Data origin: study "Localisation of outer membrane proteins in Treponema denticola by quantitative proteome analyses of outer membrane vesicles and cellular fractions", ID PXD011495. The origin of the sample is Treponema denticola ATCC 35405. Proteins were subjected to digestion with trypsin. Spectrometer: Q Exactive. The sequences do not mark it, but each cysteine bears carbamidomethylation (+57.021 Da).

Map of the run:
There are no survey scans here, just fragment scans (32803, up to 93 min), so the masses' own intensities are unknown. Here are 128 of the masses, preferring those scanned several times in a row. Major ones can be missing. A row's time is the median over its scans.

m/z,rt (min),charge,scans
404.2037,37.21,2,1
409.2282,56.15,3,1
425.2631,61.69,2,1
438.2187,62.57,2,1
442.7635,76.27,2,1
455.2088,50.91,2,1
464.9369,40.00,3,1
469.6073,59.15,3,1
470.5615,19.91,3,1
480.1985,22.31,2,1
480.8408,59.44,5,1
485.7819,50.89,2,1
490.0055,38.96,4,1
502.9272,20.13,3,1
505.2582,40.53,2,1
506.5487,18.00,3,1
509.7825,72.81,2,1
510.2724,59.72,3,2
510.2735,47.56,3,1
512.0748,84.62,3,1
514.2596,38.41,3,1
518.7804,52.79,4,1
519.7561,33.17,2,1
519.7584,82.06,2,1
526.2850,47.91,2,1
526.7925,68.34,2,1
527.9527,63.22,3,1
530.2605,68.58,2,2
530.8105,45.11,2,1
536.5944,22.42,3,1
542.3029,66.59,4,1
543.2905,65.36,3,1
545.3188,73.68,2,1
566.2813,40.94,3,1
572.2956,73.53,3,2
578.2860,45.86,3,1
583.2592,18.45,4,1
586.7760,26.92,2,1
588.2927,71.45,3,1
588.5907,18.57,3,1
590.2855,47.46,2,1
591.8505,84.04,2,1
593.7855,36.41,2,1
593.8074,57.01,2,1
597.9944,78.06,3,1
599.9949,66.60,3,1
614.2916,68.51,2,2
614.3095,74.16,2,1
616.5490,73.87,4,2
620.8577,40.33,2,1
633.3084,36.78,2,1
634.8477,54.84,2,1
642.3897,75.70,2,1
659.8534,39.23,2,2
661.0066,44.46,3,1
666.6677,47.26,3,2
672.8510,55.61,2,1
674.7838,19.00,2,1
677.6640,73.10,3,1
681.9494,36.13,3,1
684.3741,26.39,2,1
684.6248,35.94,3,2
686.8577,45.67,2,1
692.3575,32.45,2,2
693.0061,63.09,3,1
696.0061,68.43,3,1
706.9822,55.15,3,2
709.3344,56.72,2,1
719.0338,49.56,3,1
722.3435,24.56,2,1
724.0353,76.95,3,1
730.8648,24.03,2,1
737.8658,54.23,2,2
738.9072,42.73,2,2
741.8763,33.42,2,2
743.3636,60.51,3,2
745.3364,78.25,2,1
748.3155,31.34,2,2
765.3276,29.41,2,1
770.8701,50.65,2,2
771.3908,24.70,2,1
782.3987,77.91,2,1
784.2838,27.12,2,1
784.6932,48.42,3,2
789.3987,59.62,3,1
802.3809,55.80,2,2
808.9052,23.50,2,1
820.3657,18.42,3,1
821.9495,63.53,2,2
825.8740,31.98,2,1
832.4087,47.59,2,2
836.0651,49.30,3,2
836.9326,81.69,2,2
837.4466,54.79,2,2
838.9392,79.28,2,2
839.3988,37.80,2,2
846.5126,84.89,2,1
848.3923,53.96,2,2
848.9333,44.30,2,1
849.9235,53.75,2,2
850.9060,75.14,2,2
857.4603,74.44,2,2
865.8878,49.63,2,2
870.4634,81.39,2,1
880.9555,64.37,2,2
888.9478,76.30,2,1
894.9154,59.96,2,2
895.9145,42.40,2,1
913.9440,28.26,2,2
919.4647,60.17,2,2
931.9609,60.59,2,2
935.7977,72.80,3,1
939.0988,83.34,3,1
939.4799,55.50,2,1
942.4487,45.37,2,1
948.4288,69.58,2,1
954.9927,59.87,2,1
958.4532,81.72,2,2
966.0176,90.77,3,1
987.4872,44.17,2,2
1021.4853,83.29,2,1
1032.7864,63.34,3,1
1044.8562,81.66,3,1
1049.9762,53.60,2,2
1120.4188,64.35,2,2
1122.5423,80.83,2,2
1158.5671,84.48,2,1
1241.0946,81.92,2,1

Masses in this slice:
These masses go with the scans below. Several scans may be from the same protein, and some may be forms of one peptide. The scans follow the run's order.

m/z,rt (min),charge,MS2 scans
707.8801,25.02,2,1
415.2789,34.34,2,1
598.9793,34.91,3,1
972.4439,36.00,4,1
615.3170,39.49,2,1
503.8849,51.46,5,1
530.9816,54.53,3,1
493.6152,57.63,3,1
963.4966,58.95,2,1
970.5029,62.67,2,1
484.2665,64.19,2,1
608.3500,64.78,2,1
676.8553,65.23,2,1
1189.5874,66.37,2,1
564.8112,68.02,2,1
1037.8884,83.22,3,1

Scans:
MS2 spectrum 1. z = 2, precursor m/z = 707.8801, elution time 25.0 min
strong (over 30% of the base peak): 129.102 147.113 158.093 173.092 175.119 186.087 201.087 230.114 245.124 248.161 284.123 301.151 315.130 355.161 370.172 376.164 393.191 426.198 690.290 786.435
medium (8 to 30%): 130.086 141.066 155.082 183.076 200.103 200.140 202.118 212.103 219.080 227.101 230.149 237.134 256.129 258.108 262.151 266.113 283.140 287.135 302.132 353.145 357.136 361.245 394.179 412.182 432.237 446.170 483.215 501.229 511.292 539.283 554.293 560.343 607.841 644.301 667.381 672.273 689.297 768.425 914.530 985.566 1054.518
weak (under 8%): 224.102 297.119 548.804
Peak assignments:
* 129.102 = y1-H2O
* 130.086 = y1-NH3
* 147.113 = y1
* 173.092 = a2
* 183.076 = b2-H2O
* 201.087 = b2
* 230.149 = y2-H2O
* 248.161 = y2
* 283.140 = internal ATQ-H2O
* 284.123 = b3-H2O
* 301.151 = internal ATQ
* 302.132 = b3
* 355.161 = internal PEQ
* 361.245 = y3
* 412.182 = b4-H2O
* 426.198 = internal PEQA
* 483.215 = b5-H2O
* 501.229 = b5
* 539.283 = internal PEQAL
* 548.804 = y10-NH3++
* 560.343 = y5
* 607.841 = y11++
* 768.425 = y7-H2O
* 786.435 = y7
* 914.530 = y8
* 985.566 = y9
* 1054.518 = b10
Possible identities: {"EATQAKPEQALTK": "99%"}

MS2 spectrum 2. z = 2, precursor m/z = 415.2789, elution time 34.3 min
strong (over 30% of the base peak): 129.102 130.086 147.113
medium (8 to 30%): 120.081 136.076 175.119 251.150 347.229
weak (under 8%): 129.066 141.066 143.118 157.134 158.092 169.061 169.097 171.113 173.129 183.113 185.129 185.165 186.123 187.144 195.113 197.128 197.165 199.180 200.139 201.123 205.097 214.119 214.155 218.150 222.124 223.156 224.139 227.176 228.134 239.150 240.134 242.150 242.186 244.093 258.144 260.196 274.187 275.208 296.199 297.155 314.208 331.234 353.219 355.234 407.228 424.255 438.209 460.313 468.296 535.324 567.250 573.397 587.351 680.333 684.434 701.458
Peak assignments:
* 129.102 = y1-H2O
* 130.086 = y1-NH3
* 147.113 = y1
* 239.150 = b2-H2O
* 240.134 = b2-NH3
* 242.186 = y2-H2O
* 260.196 = y2
* 296.199 = internal LIS-H2O
* 314.208 = internal LIS
* 347.229 = y3
* 353.219 = b3-NH3
* 355.234 = internal QLI
* 460.313 = y4
* 573.397 = y5
* 684.434 = y6-NH3
* 701.458 = y6
Possible identities: {"KQLISIK": "95%"}

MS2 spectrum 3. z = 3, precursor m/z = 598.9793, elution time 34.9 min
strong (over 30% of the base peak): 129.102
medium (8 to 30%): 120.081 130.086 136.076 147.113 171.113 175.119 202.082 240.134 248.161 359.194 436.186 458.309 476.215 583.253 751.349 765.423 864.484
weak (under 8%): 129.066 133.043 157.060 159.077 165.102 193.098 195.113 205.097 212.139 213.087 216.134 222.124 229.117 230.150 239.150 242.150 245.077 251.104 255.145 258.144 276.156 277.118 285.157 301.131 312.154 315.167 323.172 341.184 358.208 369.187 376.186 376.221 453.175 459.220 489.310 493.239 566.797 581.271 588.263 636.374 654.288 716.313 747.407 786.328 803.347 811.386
Peak assignments:
* 120.081 = b2-H2O++
* 129.102 = y1-H2O
* 130.086 = y1-NH3
* 147.113 = y1
* 230.150 = y2-H2O
* 239.150 = b2-H2O
* 240.134 = b2-NH3
* 248.161 = y2
* 358.208 = y3-H2O
* 359.194 = y3-NH3
* 376.186 = internal VEF
* 376.221 = y3
* 459.220 = b4
* 489.310 = y4
* 588.263 = b5
* 636.374 = y5
* 716.313 = b6
* 747.407 = y6-H2O
* 765.423 = y6
* 786.328 = b7-NH3
* 803.347 = b7
* 864.484 = y7
Possible identities: {"KQSDEQSKVEFLQTK": "99%"}

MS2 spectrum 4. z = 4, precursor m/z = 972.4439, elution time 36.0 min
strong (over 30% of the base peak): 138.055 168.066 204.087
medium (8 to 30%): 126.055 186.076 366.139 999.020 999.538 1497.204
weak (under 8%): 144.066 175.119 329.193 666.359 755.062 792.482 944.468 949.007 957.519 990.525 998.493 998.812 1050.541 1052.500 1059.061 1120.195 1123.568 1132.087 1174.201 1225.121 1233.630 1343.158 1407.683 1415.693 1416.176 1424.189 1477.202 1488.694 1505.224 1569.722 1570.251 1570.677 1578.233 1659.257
Peak assignments: no ion series assigned
Possible identities: unidentified

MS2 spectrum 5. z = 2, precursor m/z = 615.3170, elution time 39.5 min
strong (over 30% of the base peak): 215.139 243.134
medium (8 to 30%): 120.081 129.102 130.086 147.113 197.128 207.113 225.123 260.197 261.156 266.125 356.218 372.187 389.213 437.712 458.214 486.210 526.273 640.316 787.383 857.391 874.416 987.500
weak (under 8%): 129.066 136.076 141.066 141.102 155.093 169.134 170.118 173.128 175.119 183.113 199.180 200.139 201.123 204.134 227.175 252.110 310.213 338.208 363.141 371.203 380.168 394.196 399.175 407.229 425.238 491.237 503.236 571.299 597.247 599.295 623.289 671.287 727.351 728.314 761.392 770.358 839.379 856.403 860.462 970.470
Peak assignments:
* 120.081 = immonium F
* 129.102 = y1-H2O
* 130.086 = y1-NH3
* 147.113 = y1
* 173.128 = internal IS-CO
* 183.113 = internal IS-H2O
* 199.180 = internal LI-CO
* 201.123 = internal IS
* 204.134 = y2
* 215.139 = a2
* 225.123 = b2-H2O
* 227.175 = internal LI
* 243.134 = b2
* 252.110 = internal NH
* 261.156 = y3
* 266.125 = internal HQ
* 338.208 = b3-H2O
* 356.218 = b3
* 371.203 = y4-H2O
* 372.187 = y4-NH3
* 380.168 = internal NHQ
* 389.213 = y4
* 394.196 = y7++
* 399.175 = internal FNH
* 425.238 = b4-H2O
* 437.712 = y8++
* 486.210 = internal SFNH
* 526.273 = y5
* 623.289 = y6-NH3
* 640.316 = y6
* 770.358 = y7-NH3
* 787.383 = y7
* 856.403 = y8-H2O
* 857.391 = y8-NH3
* 874.416 = y8
* 970.470 = y9-NH3
* 987.500 = y9
Possible identities: {"ELISFNHQGGK": "99%"}

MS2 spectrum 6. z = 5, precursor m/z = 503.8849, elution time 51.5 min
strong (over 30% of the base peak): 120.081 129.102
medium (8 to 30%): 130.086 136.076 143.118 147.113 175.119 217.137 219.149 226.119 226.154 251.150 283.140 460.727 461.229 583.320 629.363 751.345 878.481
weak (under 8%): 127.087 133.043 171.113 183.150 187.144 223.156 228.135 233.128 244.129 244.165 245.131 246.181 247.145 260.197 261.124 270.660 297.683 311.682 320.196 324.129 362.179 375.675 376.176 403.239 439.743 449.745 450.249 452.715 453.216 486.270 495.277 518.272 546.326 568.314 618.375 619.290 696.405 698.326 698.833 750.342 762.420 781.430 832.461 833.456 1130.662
Peak assignments: no ion series assigned
Possible identities: not identified

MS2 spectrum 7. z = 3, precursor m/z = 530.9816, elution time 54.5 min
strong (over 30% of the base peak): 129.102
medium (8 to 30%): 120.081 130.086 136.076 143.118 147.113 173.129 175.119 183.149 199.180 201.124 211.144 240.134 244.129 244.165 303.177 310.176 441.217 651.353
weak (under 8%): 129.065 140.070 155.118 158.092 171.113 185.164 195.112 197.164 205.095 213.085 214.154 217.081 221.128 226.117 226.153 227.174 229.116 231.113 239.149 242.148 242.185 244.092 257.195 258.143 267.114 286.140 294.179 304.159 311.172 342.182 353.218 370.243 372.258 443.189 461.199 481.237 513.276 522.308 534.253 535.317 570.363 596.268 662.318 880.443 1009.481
Peak assignments:
* 120.081 = b2-H2O++
* 129.102 = y1-H2O
* 130.086 = y1-NH3
* 136.076 = immonium Y
* 147.113 = y1
* 239.149 = b2-H2O
* 240.134 = b2-NH3
* 310.176 = y2
* 342.182 = internal PIM
* 353.218 = b3-NH3
* 370.243 = b3
* 441.217 = y3
* 570.363 = b5
* 651.353 = y5
Possible identities: {"KQLISIKEPIMYK": "99%"}

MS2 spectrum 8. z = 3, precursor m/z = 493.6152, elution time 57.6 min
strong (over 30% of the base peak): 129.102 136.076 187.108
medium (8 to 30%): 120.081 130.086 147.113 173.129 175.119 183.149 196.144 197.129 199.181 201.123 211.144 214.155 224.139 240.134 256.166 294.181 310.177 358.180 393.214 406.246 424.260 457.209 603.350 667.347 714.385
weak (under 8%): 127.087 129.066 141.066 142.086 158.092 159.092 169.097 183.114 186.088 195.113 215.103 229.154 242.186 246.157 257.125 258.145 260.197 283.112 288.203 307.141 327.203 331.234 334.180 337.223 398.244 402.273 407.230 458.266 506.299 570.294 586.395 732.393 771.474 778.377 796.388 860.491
Peak assignments:
* 129.102 = y1-H2O
* 130.086 = y1-NH3
* 136.076 = immonium Y
* 147.113 = y1
* 214.155 = a2
* 224.139 = b2-H2O
* 310.177 = y2
* 334.180 = y5++
* 337.223 = b3-H2O
* 358.180 = internal PIM(ox)
* 393.214 = y3-CH4SO
* 424.260 = b4-H2O
* 457.209 = y3
* 506.299 = y4-CH4SO
* 570.294 = y4
* 603.350 = y5-CH4SO
* 667.347 = y5
* 732.393 = y6-CH4SO
* 778.377 = y6-H2O
* 796.388 = y6
* 860.491 = y7-CH4SO
Possible identities: {"QLISIKEPIM(ox)YK": "99%"}

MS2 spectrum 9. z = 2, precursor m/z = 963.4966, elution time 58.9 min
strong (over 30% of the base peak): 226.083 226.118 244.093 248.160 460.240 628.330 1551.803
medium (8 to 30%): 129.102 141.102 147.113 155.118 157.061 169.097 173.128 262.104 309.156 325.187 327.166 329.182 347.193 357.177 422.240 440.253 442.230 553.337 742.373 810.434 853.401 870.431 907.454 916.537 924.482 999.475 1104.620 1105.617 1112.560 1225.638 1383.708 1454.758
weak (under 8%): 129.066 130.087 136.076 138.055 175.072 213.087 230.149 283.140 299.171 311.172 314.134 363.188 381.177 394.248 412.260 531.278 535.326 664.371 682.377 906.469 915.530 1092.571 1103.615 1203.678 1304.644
Peak assignments:
* 129.066 = internal AG
* 129.102 = y1-H2O
* 130.087 = y1-NH3
* 141.102 = internal PA-CO
* 147.113 = y1
* 157.061 = b2-H2O
* 169.097 = internal PA
* 175.072 = b2
* 213.087 = internal PD
* 226.118 = internal PAG
* 230.149 = y2-H2O
* 244.093 = b3-H2O
* 248.160 = y2
* 262.104 = b3
* 283.140 = internal NPA
* 314.134 = internal PDT
* 327.166 = internal PAGT
* 357.177 = b4-H2O
* 363.188 = y3
* 381.177 = internal PAPD
* 440.253 = internal PAGTI
* 442.230 = y4-H2O
* 460.240 = y4
* 531.278 = y5
* 553.337 = internal PAGTIL
* 628.330 = y6
* 742.373 = y7
* 853.401 = y8-NH3
* 870.431 = y8
* 999.475 = y9
* 1112.560 = y10
* 1225.638 = y11
* 1383.708 = y13
* 1454.758 = y14
* 1551.803 = y15
Possible identities: {"SSSIPAGTILEQNPAPDTK": "99%"}

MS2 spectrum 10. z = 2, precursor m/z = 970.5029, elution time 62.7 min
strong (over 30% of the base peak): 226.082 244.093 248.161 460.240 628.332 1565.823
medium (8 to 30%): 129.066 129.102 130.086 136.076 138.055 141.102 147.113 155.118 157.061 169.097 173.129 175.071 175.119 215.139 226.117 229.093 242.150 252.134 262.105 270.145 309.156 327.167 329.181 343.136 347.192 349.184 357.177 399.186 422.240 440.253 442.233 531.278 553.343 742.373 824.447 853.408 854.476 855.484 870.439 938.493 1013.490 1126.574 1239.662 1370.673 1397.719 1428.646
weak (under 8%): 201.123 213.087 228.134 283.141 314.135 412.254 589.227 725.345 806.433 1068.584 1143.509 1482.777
Against scan 9, this peptide measures about 14.01 Da heavier. Recurring here: that scan's b3, y1, y2, y4, y5, y6, y7 and y8. Shifted by that mass: that scan's y9 to 1013.490, y10 to 1126.574, y11 to 1239.662, y13 to 1397.719, y15 to 1565.823.
Peak assignments:
* 129.066 = internal AG
* 129.102 = y1-H2O
* 130.086 = y1-NH3
* 141.102 = internal PA-CO
* 147.113 = y1
* 157.061 = b2-H2O
* 169.097 = internal PA
* 173.129 = internal SI-CO
* 175.071 = b2
* 201.123 = internal SI
* 213.087 = internal PD
* 215.139 = internal TI
* 226.117 = internal PAG
* 244.093 = b3-H2O
* 248.161 = y2
* 262.105 = b3
* 283.141 = internal NPA
* 314.135 = internal PDT
* 327.167 = internal PAGT
* 357.177 = b4-H2O
* 440.253 = internal PAGTI
* 442.233 = y4-H2O
* 460.240 = y4
* 531.278 = y5
* 628.332 = y6
* 725.345 = y7-NH3
* 742.373 = y7
* 853.408 = y8-NH3
* 870.439 = y8
* 1013.490 = y9
* 1126.574 = y10
* 1239.662 = y11
* 1397.719 = y13
* 1565.823 = y15
Possible identities: {"SSSIPAGTILE(me)QNPAPDTK": "90%"}

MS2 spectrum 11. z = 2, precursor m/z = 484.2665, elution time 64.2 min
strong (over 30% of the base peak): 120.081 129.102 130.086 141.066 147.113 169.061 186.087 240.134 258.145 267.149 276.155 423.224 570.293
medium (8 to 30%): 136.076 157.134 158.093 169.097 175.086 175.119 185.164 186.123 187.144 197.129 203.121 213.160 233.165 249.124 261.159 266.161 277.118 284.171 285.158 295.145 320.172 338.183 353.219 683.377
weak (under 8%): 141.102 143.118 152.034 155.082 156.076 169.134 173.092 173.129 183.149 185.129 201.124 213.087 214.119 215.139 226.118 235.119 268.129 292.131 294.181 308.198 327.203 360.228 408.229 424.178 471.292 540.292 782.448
Peak assignments:
* 120.081 = immonium F
* 129.102 = y1-H2O
* 130.086 = y1-NH3
* 147.113 = y1
* 158.093 = a2
* 169.061 = b2-NH3
* 185.164 = internal VL-CO
* 186.087 = b2
* 186.123 = internal NV-CO
* 213.160 = internal VL
* 214.119 = internal NV
* 233.165 = internal LF-CO
* 249.124 = internal FE-CO
* 258.145 = y2-H2O
* 261.159 = internal LF
* 267.149 = b3-H2O
* 268.129 = b3-NH3
* 276.155 = y2
* 277.118 = internal FE
* 285.158 = b3
* 295.145 = internal FF
* 327.203 = internal NVL
* 360.228 = internal VLF
* 408.229 = internal LFF
* 423.224 = y3
* 570.293 = y4
* 683.377 = y5
* 782.448 = y6
Possible identities: {"ANVLFFEK": "99%"}

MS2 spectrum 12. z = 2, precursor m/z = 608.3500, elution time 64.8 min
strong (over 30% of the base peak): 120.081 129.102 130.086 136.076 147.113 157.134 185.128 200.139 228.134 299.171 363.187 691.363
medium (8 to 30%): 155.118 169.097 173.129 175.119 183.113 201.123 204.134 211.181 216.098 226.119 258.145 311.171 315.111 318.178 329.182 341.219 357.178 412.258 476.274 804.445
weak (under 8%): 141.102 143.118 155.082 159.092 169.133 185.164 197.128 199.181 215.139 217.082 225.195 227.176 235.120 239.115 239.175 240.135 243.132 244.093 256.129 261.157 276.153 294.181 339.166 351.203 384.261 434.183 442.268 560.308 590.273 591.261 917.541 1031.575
Peak assignments:
* 129.102 = y1-H2O
* 130.086 = y1-NH3
* 147.113 = y1
* 157.134 = a2
* 185.128 = b2
* 258.145 = y2-H2O
* 276.153 = y2
* 299.171 = b3
* 311.171 = internal ISQ-H2O
* 329.182 = internal ISQ
* 341.219 = internal INL
* 363.187 = y3
* 384.261 = a4
* 412.258 = b4
* 442.268 = internal LISQ
* 476.274 = y4
* 691.363 = y6
* 804.445 = y7
* 917.541 = y8
* 1031.575 = y9
Possible identities: {"AINLISQISEK": "99%"}

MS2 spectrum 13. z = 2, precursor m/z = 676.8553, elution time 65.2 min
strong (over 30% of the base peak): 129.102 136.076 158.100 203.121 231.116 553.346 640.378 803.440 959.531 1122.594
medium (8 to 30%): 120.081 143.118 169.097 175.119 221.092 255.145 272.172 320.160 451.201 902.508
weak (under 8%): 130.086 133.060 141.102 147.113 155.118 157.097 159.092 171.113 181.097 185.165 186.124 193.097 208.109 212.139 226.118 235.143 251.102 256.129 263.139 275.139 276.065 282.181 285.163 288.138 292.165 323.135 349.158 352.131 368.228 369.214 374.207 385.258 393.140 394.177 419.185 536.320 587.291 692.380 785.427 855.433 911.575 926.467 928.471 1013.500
Peak assignments:
* 129.102 = internal GV-CO
* 136.076 = immonium Y
* 141.102 = internal PA-CO
* 157.097 = internal GV
* 169.097 = internal PA
* 175.119 = y1
* 193.097 = internal YG-CO
* 203.121 = a2
* 221.092 = internal YG
* 231.116 = b2
* 235.143 = internal VY-CO
* 251.102 = internal YS
* 255.145 = y2-NH3
* 256.129 = internal SPA
* 263.139 = internal VY
* 272.172 = y2
* 282.181 = internal PAL
* 320.160 = internal VYG
* 368.228 = y3-NH3
* 369.214 = internal SPAL
* 385.258 = y3
* 394.177 = b3
* 451.201 = b4
* 536.320 = y5-NH3
* 553.346 = y5
* 640.378 = y6
* 785.427 = y7-H2O
* 803.440 = y7
* 902.508 = y8
* 959.531 = y9
* 1122.594 = y10
Possible identities: {"MVYGVYSPALPR": "99%"}

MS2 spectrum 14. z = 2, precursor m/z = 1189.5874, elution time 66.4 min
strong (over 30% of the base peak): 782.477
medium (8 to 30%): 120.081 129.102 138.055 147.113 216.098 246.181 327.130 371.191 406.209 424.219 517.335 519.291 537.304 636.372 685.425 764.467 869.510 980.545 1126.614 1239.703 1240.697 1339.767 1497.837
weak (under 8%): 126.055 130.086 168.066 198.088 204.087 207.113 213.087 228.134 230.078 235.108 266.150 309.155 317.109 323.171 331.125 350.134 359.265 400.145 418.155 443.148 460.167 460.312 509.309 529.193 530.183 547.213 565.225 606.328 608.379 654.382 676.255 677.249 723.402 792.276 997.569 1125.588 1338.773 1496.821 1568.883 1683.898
Peak assignments:
* 120.081 = immonium F
* 129.102 = y1-H2O
* 130.086 = y1-NH3
* 147.113 = y1
* 198.088 = internal NT-H2O
* 207.113 = a2
* 216.098 = internal NT
* 230.078 = internal DN
* 235.108 = b2
* 246.181 = y2
* 266.150 = internal PPA
* 317.109 = internal SDN
* 323.171 = internal PPAG
* 331.125 = internal DNT
* 350.134 = b3
* 359.265 = y3
* 371.191 = internal LEQ
* 418.155 = internal SDNT
* 424.219 = internal PPAGT
* 460.167 = internal DNTE
* 460.312 = y4
* 517.335 = y5
* 537.304 = internal PPAGTI
* 547.213 = b5-H2O
* 565.225 = b5
* 676.255 = b6-H2O
* 677.249 = b6-NH3
* 685.425 = y7
* 764.467 = y8-H2O
* 782.477 = y8
* 792.276 = b7-NH3
* 869.510 = y9
* 980.545 = y10-NH3
* 997.569 = y10
* 1126.614 = y11
* 1239.703 = y12
* 1240.697 = y12 M+1
* 1338.773 = y13
* 1339.767 = y13 M+1
* 1496.821 = y15
* 1497.837 = y15 M+1
Possible identities: {"FSDNTEDAGTVLEQSPPAGTIVK as its M+2 isotope": "99%"}

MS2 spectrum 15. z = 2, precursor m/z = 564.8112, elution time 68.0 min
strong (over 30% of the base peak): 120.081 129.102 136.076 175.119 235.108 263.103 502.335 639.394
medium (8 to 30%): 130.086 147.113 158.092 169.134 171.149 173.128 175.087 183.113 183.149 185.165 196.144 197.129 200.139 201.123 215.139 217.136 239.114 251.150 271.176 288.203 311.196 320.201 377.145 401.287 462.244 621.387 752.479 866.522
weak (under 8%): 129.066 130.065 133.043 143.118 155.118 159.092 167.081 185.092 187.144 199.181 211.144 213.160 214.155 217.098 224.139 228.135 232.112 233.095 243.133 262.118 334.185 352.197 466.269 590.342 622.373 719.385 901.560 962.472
Peak assignments:
* 120.081 = immonium F
* 158.092 = y1-NH3
* 175.119 = y1
* 187.144 = internal TI-CO
* 197.129 = internal TI-H2O
* 200.139 = internal NL-CO
* 215.139 = internal TI
* 228.135 = internal NL
* 235.108 = a2
* 239.114 = internal HT
* 251.150 = internal LH
* 262.118 = internal FN
* 263.103 = b2
* 271.176 = y2-NH3
* 288.203 = y2
* 311.196 = y5-H2O++
* 320.201 = y5++
* 334.185 = internal LHT-H2O
* 352.197 = internal LHT
* 377.145 = b3
* 401.287 = y3
* 502.335 = y4
* 621.387 = y5-H2O
* 622.373 = y5-NH3
* 639.394 = y5
* 752.479 = y6
* 866.522 = y7
Possible identities: {"DFNLHTILR": "99%"}
Further peaks fit a co-eluting peptide: QLIEMLNEEKWTR, charge 3, m/z 563.96; its peaks: y3 462.244, y4 590.342, y5 719.385, y7 962.472

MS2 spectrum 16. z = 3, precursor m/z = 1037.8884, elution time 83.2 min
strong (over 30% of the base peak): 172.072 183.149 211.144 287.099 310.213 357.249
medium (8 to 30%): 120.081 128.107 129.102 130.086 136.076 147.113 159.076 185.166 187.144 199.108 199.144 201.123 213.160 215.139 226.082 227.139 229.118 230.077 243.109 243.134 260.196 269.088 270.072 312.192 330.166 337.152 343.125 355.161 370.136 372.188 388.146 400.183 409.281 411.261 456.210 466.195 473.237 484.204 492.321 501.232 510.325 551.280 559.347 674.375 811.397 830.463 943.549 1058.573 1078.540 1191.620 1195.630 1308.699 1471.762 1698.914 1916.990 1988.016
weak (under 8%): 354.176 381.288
Peak assignments:
* 129.102 = y1-H2O
* 130.086 = y1-NH3
* 136.076 = immonium Y
* 147.113 = y1
* 159.076 = internal AS
* 172.072 = b2
* 183.149 = internal PL-CO
* 185.166 = internal LV-CO
* 187.144 = internal IT-CO
* 199.108 = internal TP
* 199.144 = internal VV
* 201.123 = internal VT
* 211.144 = internal PL
* 213.160 = internal LV
* 215.139 = internal IT
* 229.118 = internal DI
* 230.077 = internal ND
* 260.196 = y2
* 269.088 = b3-H2O
* 270.072 = b3-NH3
* 287.099 = b3
* 310.213 = internal PLV
* 312.192 = internal ITP
* 330.166 = internal DIT
* 357.249 = y3
* 372.188 = a4
* 400.183 = b4
* 409.281 = internal PLVV
* 411.261 = internal TPLV
* 473.237 = a5
* 484.204 = b5-NH3
* 501.232 = b5
* 510.325 = internal PLVVT
* 559.347 = y5
* 674.375 = y6
* 830.463 = y8
* 943.549 = y9
* 1058.573 = y10
* 1195.630 = y11
* 1308.699 = y12
* 1471.762 = y13
* 1698.914 = y15
* 1916.990 = y17
* 1988.016 = y18
Possible identities: {"GNDITPLVVTLASMNLYLHDIGVDTTPIK as its M+1 isotope": "99%"}

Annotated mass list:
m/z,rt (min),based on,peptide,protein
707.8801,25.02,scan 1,EATQAKPEQALTK,hsdM-2
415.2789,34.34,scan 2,KQLISIK,PASTA domain protein (Q73M66)
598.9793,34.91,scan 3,KQSDEQSKVEFLQTK,hsdM-2
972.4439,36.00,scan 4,no label,-
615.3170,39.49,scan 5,ELISFNHQGGK,PASTA domain protein (Q73M66)
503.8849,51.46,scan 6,no label,-
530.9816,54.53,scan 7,KQLISIKEPIMYK,PASTA domain protein (Q73M66)
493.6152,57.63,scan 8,QLISIKEPIM(ox)YK,PASTA domain protein (Q73M66)
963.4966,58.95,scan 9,SSSIPAGTILEQNPAPDTK,PASTA domain protein (Q73M66)
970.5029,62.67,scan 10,SSSIPAGTILE(me)QNPAPDTK,PASTA domain protein (Q73M66)
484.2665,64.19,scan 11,ANVLFFEK,hsdM-2
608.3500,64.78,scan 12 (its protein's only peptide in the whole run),AINLISQISEK,Fic family protein (Q73JD4) (rests on one peptide)
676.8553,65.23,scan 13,MVYGVYSPALPR,PASTA domain protein (Q73M66)
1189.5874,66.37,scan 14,FSDNTEDAGTVLEQSPPAGTIVK as its M+2 isotope,PASTA domain protein (Q73M66)
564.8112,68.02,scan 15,DFNLHTILR,hsdM-2
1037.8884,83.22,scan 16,GNDITPLVVTLASMNLYLHDIGVDTTPIK as its M+1 isotope,hsdM-2

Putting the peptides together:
- Scans 1, 3, 11, 15 and 16: 5 peptides of site-specific DNA-methyltransferase (adenine-specific) (hsdM-2, Q73J30). These scans cover residues 5-17, 197-211, 215-243, 332-340 and 353-360 of its 480 residues.
- Scans 2, 5, 7, 8, 9, 10, 13 and 14: 7 peptides of PASTA domain protein (TDE_1643, Q73M66). These scans cover residues 76-98, 140-171, 260-271 and 291-301 of its 330 residues.